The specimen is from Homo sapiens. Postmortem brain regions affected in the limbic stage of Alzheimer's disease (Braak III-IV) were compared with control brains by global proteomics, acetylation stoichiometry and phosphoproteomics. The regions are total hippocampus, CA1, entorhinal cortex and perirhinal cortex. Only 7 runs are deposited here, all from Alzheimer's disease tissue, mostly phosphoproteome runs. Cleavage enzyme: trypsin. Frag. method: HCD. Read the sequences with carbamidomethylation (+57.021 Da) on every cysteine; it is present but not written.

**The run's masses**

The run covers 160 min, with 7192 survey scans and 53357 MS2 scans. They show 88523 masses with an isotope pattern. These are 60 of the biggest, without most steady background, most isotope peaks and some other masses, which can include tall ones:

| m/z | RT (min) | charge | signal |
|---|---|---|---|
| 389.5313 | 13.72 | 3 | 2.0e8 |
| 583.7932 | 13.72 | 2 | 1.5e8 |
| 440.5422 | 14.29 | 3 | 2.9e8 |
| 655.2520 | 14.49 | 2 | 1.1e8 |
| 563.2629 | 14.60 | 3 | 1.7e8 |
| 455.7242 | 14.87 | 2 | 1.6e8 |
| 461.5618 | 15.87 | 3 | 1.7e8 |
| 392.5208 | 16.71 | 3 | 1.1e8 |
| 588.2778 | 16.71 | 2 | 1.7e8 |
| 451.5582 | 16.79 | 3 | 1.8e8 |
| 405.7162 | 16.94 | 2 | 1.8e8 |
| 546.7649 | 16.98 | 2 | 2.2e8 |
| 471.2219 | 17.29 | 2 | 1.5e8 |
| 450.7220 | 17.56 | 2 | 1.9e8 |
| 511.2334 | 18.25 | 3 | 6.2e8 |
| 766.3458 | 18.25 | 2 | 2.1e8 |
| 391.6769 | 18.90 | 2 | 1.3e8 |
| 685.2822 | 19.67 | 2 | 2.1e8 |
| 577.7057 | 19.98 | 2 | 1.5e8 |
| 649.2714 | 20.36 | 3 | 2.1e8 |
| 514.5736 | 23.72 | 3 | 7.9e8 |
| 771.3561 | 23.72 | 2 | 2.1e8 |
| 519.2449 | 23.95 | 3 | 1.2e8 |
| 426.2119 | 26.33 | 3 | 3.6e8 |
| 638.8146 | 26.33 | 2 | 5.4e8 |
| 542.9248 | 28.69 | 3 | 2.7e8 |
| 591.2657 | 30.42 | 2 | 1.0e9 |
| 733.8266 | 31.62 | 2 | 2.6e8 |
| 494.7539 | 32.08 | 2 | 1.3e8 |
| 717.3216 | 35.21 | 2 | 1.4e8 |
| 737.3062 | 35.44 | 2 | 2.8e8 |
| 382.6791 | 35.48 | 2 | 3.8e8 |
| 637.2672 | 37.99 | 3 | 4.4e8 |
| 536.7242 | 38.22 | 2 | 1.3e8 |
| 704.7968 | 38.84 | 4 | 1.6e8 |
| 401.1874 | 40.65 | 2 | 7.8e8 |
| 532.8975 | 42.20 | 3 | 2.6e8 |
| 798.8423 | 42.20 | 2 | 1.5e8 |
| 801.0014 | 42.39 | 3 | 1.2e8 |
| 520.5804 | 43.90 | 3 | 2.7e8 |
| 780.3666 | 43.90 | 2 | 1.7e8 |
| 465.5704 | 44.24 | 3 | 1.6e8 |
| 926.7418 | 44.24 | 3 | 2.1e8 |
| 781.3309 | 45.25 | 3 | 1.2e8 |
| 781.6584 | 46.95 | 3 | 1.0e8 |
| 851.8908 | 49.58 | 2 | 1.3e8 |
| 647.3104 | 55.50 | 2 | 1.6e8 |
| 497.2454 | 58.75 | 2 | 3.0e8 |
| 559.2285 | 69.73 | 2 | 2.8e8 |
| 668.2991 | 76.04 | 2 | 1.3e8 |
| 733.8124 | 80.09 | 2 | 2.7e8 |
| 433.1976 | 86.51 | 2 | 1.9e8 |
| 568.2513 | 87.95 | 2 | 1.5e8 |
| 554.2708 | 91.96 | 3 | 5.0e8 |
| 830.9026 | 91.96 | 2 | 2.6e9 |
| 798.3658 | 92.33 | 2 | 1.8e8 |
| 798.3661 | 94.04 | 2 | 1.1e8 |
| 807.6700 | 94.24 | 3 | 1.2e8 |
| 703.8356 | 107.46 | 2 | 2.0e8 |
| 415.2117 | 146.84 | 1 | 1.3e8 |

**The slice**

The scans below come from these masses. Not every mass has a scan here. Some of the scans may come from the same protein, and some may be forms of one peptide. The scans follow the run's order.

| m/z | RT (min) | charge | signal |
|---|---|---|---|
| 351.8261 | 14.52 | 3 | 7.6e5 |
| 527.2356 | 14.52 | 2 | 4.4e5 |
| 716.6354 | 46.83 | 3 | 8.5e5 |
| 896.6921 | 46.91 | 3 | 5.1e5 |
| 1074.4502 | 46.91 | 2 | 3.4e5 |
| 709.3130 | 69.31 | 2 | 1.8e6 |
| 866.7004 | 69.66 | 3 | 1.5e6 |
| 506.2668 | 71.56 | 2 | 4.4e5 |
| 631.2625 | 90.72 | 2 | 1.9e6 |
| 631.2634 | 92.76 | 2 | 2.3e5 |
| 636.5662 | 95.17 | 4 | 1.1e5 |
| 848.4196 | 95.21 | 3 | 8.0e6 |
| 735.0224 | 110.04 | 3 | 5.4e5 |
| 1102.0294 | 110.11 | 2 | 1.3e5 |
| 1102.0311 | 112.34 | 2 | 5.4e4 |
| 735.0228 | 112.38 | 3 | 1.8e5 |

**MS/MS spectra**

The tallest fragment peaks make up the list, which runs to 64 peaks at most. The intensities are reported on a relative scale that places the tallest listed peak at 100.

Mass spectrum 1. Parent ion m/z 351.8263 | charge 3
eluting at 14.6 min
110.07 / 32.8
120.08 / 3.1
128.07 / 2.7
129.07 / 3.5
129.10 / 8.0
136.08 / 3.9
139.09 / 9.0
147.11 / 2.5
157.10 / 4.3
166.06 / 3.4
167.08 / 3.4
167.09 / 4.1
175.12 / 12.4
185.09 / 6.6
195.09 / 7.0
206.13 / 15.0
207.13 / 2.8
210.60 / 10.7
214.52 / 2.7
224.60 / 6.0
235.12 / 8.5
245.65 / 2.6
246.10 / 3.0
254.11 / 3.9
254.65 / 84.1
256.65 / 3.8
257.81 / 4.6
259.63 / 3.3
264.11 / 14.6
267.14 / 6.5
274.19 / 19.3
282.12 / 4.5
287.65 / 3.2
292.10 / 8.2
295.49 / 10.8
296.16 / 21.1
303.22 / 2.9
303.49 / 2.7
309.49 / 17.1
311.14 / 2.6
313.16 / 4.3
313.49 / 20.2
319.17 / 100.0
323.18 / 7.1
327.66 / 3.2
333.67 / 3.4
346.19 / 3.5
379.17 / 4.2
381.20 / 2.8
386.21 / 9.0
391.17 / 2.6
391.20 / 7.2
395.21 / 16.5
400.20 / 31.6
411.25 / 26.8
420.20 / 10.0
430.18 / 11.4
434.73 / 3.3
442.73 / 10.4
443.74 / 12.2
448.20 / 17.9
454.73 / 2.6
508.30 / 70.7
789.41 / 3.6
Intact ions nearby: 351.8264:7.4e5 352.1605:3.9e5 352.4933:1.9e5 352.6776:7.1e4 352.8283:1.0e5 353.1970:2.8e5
Fragment matches:
175.12  y1 +R
274.19  y2 +V
411.25  y3 +H
206.13  y3^2
508.30  y4 +P
254.65  y4^2
323.18  y5^2 +H
789.41  y7 +SG
395.21  y7^2
443.74  y8^2 +P
296.16  y8^3
386.21  y7-H2O^2
434.73  y8-H2O^2
167.08  b2-H3PO4
254.11  b3-H3PO4
311.14  b4-H3PO4
448.20  b5-H3PO4
224.60  b5-H3PO4^2
319.17  precursor-H3PO4^3
157.10  internal PS-CO
167.09  internal GH-CO
185.09  internal PS
195.09  internal GH
207.13  internal HP-CO
235.12  internal HP
264.11  internal SGH-H2O
282.12  internal SGH
379.17  internal PSGH
110.07  imm(H)
Candidate: S[+79.9663]PSGHPHVR
Probability correct: 95%
From: Palladin (PALLD, Q8WX93)

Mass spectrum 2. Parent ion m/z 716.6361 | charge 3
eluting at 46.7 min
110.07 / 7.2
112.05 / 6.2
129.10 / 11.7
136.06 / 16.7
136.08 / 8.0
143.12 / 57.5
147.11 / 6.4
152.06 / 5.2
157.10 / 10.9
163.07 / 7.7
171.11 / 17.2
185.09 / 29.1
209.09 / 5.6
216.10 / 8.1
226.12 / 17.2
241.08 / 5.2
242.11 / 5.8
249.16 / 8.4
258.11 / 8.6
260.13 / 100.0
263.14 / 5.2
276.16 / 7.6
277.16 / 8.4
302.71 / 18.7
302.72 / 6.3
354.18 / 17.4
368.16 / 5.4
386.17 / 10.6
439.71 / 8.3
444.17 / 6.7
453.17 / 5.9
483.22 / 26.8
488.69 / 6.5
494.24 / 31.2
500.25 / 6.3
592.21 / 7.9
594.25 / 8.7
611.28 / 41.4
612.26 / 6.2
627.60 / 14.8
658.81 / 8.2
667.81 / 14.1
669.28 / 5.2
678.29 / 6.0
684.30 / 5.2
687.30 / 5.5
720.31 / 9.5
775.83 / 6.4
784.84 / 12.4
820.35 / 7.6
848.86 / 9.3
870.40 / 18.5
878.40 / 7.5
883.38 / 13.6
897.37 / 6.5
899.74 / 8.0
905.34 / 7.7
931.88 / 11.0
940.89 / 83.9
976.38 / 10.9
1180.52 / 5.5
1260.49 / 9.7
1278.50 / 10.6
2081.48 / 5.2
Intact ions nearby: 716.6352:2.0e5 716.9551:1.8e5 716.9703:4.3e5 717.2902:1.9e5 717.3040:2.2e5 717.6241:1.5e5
Fragment matches:
163.07  y2 +SG
260.13  y3 +P
870.40  y8
592.21  b5
905.34  b8 +PSE
453.17  b8^2
976.38  b9 +A
488.69  b9^2
1278.50  b12 +SSQ
242.11  y3-H2O
494.24  b5-H3PO4
444.17  b8-H2O^2
878.40  b9-H3PO4
439.71  b9-H3PO4^2
483.22  b10-H3PO4^2
1180.52  b12-H3PO4
1260.49  b12-H2O
354.18  internal QPQ
368.16  internal QQE-H2O
386.17  internal QQE
611.28  internal PQQEQ
110.07  imm(H)
Candidate: S[+79.9663]SHSLPSEASSQPQQEQPSG
Probability correct: 35%
Other possibilities: SSHS[+79.9663]LPSEASSQPQQEQPSG (35%); SS[+79.9663]HSLPSEASSQPQQEQPSG (20%)
From: a variant or close relative of Synaptojanin-1 (SYNJ1, O43426)

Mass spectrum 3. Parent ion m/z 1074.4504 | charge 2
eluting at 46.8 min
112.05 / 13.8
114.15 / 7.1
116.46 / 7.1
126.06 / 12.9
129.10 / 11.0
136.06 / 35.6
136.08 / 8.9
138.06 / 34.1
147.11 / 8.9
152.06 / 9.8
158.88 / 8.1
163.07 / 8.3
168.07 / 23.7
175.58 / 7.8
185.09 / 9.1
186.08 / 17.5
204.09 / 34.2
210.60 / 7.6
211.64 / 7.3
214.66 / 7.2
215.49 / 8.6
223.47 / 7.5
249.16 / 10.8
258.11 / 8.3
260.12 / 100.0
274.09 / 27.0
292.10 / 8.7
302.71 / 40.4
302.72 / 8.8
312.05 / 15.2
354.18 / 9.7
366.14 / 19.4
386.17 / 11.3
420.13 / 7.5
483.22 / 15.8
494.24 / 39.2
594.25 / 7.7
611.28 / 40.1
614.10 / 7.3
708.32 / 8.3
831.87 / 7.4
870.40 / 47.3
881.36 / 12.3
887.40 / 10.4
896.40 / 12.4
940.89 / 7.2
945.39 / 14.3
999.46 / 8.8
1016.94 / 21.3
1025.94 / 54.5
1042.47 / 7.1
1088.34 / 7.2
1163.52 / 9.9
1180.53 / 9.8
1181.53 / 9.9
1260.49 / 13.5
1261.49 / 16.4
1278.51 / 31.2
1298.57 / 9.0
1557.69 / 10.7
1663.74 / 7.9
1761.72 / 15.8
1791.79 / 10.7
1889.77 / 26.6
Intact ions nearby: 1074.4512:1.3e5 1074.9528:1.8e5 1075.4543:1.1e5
Fragment matches:
163.07  y2 +SG
260.12  y3 +P
870.40  y8
1278.51  b12
494.24  b5-H2O
483.22  b10-H3PO4^2
1180.53  b12-H3PO4
1260.49  b12-H2O
831.87  b16-H3PO4^2
354.18  internal QPQ
386.17  internal QQE
611.28  internal PQQEQ
1181.53  b12-H3PO4 iso1
1261.49  b12-H2O iso1
Candidate: SSHSLPSEAS[+79.9663]SQPQQEQPSG
Probability correct: 70%
Other possibilities: S[+79.9663]SHSLPSEASSQPQQEQPSG (10%)
From: a variant or close relative of Synaptojanin-1 (SYNJ1, O43426), if the peptide is right

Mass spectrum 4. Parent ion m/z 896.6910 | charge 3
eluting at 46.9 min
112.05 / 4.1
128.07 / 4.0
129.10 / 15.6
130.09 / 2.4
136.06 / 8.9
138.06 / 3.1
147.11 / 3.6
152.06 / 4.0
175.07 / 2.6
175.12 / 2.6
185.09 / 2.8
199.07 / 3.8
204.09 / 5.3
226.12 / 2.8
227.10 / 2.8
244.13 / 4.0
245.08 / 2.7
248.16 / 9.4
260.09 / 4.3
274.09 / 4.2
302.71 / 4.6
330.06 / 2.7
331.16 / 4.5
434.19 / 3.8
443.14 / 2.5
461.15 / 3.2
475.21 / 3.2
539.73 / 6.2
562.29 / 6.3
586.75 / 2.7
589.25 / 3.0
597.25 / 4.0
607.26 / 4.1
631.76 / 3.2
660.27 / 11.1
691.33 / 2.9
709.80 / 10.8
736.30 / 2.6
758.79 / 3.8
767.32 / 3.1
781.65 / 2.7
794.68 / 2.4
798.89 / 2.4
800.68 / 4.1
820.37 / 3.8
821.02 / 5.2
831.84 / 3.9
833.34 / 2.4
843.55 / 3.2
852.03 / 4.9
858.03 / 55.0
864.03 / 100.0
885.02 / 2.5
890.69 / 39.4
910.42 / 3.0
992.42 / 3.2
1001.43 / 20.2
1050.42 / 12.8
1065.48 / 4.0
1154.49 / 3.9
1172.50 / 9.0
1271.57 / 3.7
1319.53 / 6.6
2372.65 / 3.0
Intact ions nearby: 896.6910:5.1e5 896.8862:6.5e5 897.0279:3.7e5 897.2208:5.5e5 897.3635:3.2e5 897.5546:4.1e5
Fragment matches: none
Candidate: none found

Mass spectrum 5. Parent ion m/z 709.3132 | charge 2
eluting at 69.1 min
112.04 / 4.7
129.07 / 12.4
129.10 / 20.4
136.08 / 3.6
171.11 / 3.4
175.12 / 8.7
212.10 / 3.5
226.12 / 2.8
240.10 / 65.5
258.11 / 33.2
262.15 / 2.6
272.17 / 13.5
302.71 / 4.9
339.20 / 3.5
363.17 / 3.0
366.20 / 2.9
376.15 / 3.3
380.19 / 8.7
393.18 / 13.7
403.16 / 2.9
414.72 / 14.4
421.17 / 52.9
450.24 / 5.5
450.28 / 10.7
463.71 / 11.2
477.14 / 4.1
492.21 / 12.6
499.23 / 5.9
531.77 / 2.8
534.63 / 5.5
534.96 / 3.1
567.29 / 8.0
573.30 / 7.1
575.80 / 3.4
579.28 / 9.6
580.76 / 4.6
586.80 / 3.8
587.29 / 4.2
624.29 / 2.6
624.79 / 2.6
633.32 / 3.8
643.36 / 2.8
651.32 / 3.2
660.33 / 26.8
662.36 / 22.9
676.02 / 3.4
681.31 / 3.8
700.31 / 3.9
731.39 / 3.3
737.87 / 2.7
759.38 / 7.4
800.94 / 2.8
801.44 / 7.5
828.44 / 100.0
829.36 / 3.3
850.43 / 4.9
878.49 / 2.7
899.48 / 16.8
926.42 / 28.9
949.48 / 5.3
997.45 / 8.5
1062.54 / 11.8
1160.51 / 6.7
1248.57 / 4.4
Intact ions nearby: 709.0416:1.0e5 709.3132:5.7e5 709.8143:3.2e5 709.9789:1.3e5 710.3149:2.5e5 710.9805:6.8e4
Fragment matches:
175.12  y1 +R
450.28  y3 +FK
662.36  y5 +PD
829.36  y6 +S[+79.9663]
926.42  y7 +P
463.71  y7^2
997.45  y8 +A
499.23  y8^2
1160.51  y9 +Y
580.76  y9^2
258.11  b2 +[+42.0106]-SQ
421.17  b3 +Y
492.21  b4 +A
731.39  y6-H3PO4
366.20  y6-H3PO4^2
828.44  y7-H3PO4
414.72  y7-H3PO4^2
899.48  y8-H3PO4
450.24  y8-H3PO4^2
1062.54  y9-H3PO4
531.77  y9-H3PO4^2
240.10  b2-H2O
403.16  b3-H2O
393.18  a3
660.33  precursor-H3PO4^2
700.31  precursor-H2O^2
363.17  internal QYA
477.14  internal PS[+79.9663]PD
136.08  imm(Y)
Candidate: [+42.0106]-SQYAPS[+79.9663]PDFKR
Probability correct: 99%
From: Transmembrane protein 233 (TMEM233, B4DJY2)

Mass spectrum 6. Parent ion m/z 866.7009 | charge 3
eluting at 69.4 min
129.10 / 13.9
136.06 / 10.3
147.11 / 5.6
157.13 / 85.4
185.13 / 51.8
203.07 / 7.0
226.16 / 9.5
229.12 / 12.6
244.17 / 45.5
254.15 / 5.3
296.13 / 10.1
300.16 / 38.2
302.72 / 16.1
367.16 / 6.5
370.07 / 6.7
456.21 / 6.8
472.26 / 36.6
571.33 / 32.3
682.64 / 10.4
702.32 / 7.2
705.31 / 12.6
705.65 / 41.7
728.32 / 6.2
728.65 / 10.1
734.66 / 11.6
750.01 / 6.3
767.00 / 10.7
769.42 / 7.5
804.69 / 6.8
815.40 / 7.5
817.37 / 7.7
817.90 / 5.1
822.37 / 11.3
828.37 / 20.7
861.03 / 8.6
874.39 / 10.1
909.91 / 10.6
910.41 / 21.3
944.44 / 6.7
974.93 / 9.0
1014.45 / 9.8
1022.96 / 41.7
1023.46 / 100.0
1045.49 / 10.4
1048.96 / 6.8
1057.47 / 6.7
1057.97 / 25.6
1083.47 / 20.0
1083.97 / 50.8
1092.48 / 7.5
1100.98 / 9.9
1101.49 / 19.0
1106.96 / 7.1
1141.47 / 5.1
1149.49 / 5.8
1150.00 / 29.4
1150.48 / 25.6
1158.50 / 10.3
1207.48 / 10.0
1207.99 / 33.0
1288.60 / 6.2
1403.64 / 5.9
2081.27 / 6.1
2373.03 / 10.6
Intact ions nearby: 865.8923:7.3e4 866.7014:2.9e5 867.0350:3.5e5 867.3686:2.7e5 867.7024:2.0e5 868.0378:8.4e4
Fragment matches:
147.11  y1 +K
244.17  y2 +P
472.26  y4 +PM
571.33  y5 +V
815.40  y7 +ED
944.44  y8 +E
1045.49  y9 +T
1288.60  y11 +DK
1403.64  y12 +D
702.32  y12^2
817.37  y14^2 +TE
874.39  y15^2 +N
909.91  y16^2 +A
1022.96  y18^2 +PE
1207.48  y21^2 +DSS[+79.9663]
185.13  b2 +AL
300.16  b3 +D
129.10  y1-H2O
226.16  y2-H2O
1014.45  y18-NH3^2
1057.47  y19-H3PO4^2
1100.98  y20-H3PO4^2
1141.47  y20-NH3^2
1158.50  y21-H3PO4^2
456.21  b5-H3PO4
728.32  b14-H3PO4^2
157.13  a2
861.03  precursor-NH3^3
203.07  internal DS
229.12  internal LD
370.07  internal DSS[+79.9663]
910.41  y16^2 iso1
1023.46  y18^2 iso1
1101.49  y20-H3PO4^2 iso1
Candidate: ALDSS[+79.9663]PEANTEDDKTEEDVPMPK
Probability correct: 98%
From: Transmembrane protein 233 (TMEM233, B4DJY2)

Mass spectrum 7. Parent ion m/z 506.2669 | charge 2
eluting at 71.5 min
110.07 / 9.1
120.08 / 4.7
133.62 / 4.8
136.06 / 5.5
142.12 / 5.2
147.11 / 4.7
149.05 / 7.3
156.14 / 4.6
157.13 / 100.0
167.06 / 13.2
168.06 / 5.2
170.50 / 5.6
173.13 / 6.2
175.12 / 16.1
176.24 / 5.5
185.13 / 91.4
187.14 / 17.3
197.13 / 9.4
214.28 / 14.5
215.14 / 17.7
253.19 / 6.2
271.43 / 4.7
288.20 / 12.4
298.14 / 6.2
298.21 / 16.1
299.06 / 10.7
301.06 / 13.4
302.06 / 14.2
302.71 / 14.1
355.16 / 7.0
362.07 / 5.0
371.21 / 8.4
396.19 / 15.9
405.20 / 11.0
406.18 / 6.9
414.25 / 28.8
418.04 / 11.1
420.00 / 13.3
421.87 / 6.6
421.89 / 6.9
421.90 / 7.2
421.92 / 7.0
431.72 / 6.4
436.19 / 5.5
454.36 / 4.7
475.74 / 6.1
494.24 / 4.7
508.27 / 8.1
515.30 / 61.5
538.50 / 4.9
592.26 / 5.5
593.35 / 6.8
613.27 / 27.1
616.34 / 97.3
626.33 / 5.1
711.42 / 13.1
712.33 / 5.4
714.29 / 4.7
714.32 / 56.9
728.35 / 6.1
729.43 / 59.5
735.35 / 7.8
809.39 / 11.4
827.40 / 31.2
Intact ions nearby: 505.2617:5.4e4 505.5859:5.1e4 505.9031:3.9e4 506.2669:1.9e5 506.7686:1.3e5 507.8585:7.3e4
Fragment matches:
175.12  y1 +R
288.20  y2 +L
613.27  y5 +TGS[+79.9663]
714.32  y6 +T
827.40  y7 +L
185.13  b2 +AL
298.21  b3 +L
414.25  y4-H3PO4
515.30  y5-H3PO4
298.14  y5-H2O^2
616.34  y6-H3PO4
729.43  y7-H3PO4
809.39  y7-H2O
405.20  y7-H2O^2
157.13  a2
187.14  internal LT-CO
197.13  internal LT-H2O
215.14  internal LT
Candidate: ALLTTGS[+79.9663]LR
Probability correct: 95%
From: Synaptojanin-1 (SYNJ1, O43426)

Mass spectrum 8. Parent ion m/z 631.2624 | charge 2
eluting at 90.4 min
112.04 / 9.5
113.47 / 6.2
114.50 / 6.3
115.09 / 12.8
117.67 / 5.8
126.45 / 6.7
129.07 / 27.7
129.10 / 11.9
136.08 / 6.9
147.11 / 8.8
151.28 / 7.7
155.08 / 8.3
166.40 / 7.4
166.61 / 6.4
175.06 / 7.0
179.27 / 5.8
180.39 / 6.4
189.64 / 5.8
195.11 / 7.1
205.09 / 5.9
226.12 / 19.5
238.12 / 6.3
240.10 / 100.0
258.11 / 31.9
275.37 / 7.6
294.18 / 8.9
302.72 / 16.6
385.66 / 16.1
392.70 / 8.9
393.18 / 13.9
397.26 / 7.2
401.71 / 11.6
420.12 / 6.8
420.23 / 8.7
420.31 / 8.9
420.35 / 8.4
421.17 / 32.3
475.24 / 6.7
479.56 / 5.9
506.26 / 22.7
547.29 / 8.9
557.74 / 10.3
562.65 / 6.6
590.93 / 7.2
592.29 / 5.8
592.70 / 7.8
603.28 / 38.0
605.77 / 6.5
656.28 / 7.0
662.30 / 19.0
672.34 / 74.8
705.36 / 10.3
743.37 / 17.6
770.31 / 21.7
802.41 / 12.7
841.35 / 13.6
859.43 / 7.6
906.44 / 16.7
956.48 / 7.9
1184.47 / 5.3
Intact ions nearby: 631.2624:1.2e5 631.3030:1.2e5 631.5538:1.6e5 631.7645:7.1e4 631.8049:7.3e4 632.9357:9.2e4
Compared with scan 5, this peptide measures about 156.10 Da lighter. Recurring here: that scan's b2 and b3. Shifted by that mass, divided by the ion's charge: scan 5's y3 to 294.18 (y2 here), y5 to 506.26 (y4 here), y7 to 770.31 (y6 here), y7^2 to 385.66 (y6^2 here), y8 to 841.35 (y7 here).
Fragment matches:
147.11  y1 +K
294.18  y2 +F
506.26  y4 +PD
770.31  y6 +PS[+79.9663]
385.66  y6^2
841.35  y7 +A
258.11  b2 +[+42.0106]-SQ
421.17  b3 +Y
129.10  y1-H2O
672.34  y6-H3PO4
743.37  y7-H3PO4
906.44  y8-H3PO4
557.74  y9-H2O^2
240.10  b2-H2O
393.18  a3
136.08  imm(Y)
Candidate: [+42.0106]-SQYAPS[+79.9663]PDFK
Probability correct: 99%
From: Transmembrane protein 233 (TMEM233, B4DJY2)

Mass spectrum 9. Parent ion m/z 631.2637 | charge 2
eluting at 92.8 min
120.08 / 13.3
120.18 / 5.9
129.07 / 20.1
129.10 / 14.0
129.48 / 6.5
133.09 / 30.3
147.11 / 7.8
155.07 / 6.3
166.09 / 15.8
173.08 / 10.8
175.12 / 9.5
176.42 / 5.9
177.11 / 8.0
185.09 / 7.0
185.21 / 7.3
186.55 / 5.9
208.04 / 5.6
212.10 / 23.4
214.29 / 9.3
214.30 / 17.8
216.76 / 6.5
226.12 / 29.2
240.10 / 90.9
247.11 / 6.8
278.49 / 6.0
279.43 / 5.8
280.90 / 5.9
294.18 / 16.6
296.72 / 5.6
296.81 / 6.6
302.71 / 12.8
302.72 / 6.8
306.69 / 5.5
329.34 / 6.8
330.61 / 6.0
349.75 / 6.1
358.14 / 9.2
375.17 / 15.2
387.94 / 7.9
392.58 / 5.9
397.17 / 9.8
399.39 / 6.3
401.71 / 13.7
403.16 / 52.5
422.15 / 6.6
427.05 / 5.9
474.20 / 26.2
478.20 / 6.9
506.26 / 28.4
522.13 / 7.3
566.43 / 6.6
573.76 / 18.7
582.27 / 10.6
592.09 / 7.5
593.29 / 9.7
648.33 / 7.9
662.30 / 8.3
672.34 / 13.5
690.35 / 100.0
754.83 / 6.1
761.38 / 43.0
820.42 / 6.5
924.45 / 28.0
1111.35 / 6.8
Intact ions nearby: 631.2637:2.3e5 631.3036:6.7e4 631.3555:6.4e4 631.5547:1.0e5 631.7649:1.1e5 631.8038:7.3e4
Same precursor as scan 8, but 2 min later. A modification may sit on another residue here, which would move the fragments between the two sites. Recurring here: that scan's y1, y2 and y4.
Fragment matches:
147.11  y1 +K
294.18  y2 +F
506.26  y4 +PD
593.29  y5 +S
690.35  y6 +P
761.38  y7 +A
924.45  y8 +Y
129.10  y1-H2O
672.34  y6-H2O
240.10  b2-H3PO4
403.16  b3-H3PO4
474.20  b4-H3PO4
582.27  precursor-H3PO4^2
185.09  internal PS
397.17  internal PSPD
120.08  imm(F)
Candidate: [+42.0106]-S[+79.9663]QYAPSPDFK
Probability correct: 99%
From: Transmembrane protein 233 (TMEM233, B4DJY2)

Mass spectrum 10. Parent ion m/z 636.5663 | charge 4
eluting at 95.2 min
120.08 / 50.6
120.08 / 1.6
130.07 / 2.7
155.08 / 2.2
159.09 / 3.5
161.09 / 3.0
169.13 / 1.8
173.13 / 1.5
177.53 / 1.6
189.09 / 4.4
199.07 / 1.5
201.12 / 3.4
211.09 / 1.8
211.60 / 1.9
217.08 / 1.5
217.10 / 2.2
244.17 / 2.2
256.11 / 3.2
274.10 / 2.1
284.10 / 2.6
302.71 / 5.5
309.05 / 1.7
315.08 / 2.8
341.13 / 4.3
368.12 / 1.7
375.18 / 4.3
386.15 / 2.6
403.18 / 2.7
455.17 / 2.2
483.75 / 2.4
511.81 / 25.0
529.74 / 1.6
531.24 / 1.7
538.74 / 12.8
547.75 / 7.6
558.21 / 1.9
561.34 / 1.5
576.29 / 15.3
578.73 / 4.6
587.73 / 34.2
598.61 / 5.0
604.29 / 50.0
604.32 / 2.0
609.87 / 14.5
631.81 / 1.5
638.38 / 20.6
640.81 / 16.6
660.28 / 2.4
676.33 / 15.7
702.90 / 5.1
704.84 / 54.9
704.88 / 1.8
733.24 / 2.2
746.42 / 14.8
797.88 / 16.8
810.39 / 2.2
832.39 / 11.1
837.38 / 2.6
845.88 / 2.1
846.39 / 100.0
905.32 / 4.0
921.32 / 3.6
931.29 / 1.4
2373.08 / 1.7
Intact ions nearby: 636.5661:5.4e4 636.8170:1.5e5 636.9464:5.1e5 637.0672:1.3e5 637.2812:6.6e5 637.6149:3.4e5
Fragment matches:
511.81  y9^2
561.34  y10^2 +V
609.87  y11^2 +P
638.38  y12^2 +G
702.90  y13^2 +E
746.42  y14^2 +S
189.09  b2 +TS
921.32  b8-H2O
161.09  a2
Candidate: TSPCQS[+79.9663]PTISEGPVPSLPIRPSR
Probability correct: 85%
From: Synaptojanin-1 (SYNJ1, O43426)

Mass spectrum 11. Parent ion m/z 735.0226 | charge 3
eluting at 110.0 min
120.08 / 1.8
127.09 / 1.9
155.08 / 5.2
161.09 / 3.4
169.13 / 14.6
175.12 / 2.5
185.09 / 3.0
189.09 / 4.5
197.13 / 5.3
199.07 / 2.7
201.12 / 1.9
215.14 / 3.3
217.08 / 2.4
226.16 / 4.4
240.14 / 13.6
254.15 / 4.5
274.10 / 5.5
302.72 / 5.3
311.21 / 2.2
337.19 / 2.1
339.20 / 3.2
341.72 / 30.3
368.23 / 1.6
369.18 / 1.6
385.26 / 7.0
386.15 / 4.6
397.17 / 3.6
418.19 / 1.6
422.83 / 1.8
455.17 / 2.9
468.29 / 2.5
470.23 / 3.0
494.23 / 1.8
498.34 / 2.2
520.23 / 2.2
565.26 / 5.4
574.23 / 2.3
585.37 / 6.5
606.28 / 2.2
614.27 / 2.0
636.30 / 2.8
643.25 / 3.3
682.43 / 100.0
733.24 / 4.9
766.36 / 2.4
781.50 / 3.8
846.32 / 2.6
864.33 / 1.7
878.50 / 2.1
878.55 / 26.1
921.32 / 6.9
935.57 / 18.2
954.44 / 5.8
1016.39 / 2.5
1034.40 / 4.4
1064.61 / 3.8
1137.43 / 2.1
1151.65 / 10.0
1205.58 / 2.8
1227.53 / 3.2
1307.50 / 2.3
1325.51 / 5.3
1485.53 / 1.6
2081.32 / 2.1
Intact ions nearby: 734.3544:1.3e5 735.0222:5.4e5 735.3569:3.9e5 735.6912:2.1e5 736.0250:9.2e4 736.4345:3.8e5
Compared with scan 10, this peptide measures about 340.19 Da lighter. Recurring here: that scan's b2. Moved by the same mass, divided by the ion's charge: scan 10's y9^2 to 341.72 (y6^2 here), y12^2 to 468.29 (y9^2 here).
Fragment matches:
175.12  y1 +R
385.26  y3 +PI
498.34  y4 +L
585.37  y5 +S
682.43  y6 +P
341.72  y6^2
781.50  y7 +V
878.55  y8 +P
935.57  y9 +G
468.29  y9^2
1064.61  y10 +E
1151.65  y11 +S
189.09  b2 +TS
574.23  b5 +PCQ
1325.51  b12
368.23  y3-NH3
643.25  b6-H3PO4
921.32  b8-H2O
954.44  b9-H3PO4
1034.40  b9-H2O
1227.53  b12-H3PO4
1307.50  b12-H2O
161.09  a2
127.09  internal GP-CO
155.08  internal GP
169.13  internal PV-CO
185.09  internal SP
197.13  internal PV
199.07  internal SE-H2O
201.12  internal IS
215.14  internal TI
217.08  internal SE
254.15  internal GPV
274.10  internal SEG
386.15  internal PCQ
Candidate: TSPCQS[+79.9663]PTISEGPVPSLPIR
Probability correct: 98%
From: Synaptojanin-1 (SYNJ1, O43426)

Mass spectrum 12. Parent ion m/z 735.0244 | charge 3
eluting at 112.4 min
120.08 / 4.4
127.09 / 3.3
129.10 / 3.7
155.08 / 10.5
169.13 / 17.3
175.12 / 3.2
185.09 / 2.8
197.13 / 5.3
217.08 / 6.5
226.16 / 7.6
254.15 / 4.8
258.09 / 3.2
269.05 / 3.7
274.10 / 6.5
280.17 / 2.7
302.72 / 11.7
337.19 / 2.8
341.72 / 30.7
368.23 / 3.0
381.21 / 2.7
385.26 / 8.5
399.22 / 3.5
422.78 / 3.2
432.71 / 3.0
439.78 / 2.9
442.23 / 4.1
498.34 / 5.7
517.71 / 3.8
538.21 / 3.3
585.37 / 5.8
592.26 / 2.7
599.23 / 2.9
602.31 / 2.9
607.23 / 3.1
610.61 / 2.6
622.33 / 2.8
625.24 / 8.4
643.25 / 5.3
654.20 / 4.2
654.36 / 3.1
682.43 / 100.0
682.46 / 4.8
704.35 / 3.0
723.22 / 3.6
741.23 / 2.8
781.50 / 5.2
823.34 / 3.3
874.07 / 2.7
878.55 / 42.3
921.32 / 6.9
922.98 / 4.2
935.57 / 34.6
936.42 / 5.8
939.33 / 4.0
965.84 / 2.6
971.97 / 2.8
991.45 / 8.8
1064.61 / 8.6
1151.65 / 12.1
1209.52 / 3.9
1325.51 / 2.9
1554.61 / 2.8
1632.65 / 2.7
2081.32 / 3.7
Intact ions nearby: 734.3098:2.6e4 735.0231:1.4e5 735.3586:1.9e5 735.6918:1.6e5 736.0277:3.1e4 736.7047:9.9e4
The same precursor as scan 11, but 2 min later. A modification may sit on another residue here, which would move the fragments between the two sites. Shared peaks include that scan's y5, y6, y6^2, y7, y8, y9, y10 and y11.
Fragment matches:
175.12  y1 +R
385.26  y3 +PI
498.34  y4 +L
585.37  y5 +S
682.43  y6 +P
341.72  y6^2
781.50  y7 +V
878.55  y8 +P
439.78  y8^2
935.57  y9 +G
1064.61  y10 +E
1151.65  y11 +S
269.05  b2 +TS[+79.9663]
654.20  b5 +PCQ
741.23  b6 +S
939.33  b8 +PT
1325.51  b12
368.23  y3-NH3
643.25  b6-H3PO4
723.22  b6-H2O
921.32  b8-H2O
127.09  internal GP-CO
155.08  internal GP
169.13  internal PV-CO
185.09  internal SP
197.13  internal PV
217.08  internal SE
254.15  internal GPV
258.09  internal PC
274.10  internal SEG
381.21  internal PVPS
399.22  internal SPTI
Candidate: TS[+79.9663]PCQSPTISEGPVPSLPIR
Probability correct: 90%
Other possibilities: T[+79.9663]SPCQSPTISEGPVPSLPIR (10%)
From: Synaptojanin-1 (SYNJ1, O43426)

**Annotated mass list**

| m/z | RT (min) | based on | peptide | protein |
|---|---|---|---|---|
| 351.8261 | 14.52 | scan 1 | S[+79.9663]PSGHPHVR | PALLD |
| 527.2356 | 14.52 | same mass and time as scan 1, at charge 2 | S[+79.9663]PSGHPHVR | PALLD |
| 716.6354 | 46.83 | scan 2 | S[+79.9663]SHSLPSEASSQPQQEQPSG (site uncertain) | a variant or close relative of SYNJ1 |
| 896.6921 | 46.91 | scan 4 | unlabelled | - |
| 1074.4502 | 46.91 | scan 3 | SSHSLPSEAS[+79.9663]SQPQQEQPSG (uncertain) | a variant or close relative of SYNJ1, if the peptide is right |
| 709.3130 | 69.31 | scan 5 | [+42.0106]-SQYAPS[+79.9663]PDFKR | TMEM233 |
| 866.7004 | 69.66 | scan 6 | ALDSS[+79.9663]PEANTEDDKTEEDVPMPK | TMEM233 |
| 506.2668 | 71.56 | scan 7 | ALLTTGS[+79.9663]LR | SYNJ1 |
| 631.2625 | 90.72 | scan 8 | [+42.0106]-SQYAPS[+79.9663]PDFK | TMEM233 |
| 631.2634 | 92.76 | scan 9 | [+42.0106]-S[+79.9663]QYAPSPDFK | TMEM233 |
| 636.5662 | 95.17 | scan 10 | TSPCQS[+79.9663]PTISEGPVPSLPIRPSR | SYNJ1 |
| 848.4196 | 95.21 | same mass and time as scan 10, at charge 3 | TSPCQS[+79.9663]PTISEGPVPSLPIRPSR | SYNJ1 |
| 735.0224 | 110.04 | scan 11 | TSPCQS[+79.9663]PTISEGPVPSLPIR | SYNJ1 |
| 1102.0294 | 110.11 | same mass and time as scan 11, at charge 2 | TSPCQS[+79.9663]PTISEGPVPSLPIR | SYNJ1 |
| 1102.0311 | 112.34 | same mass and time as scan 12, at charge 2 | TS[+79.9663]PCQSPTISEGPVPSLPIR (site uncertain) | SYNJ1 |
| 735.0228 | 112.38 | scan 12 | TS[+79.9663]PCQSPTISEGPVPSLPIR (site uncertain) | SYNJ1 |

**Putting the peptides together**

- Scans 2, 7, 10, 11 and 12: 4 peptides of Synaptojanin-1 (SYNJ1, O43426) or of its close relatives. Scan 3 may belong here too.
- Scans 5, 6, 8 and 9: 3 peptides of Transmembrane protein 233 (TMEM233, B4DJY2). These scans cover residues 2-35 of its 109 residues.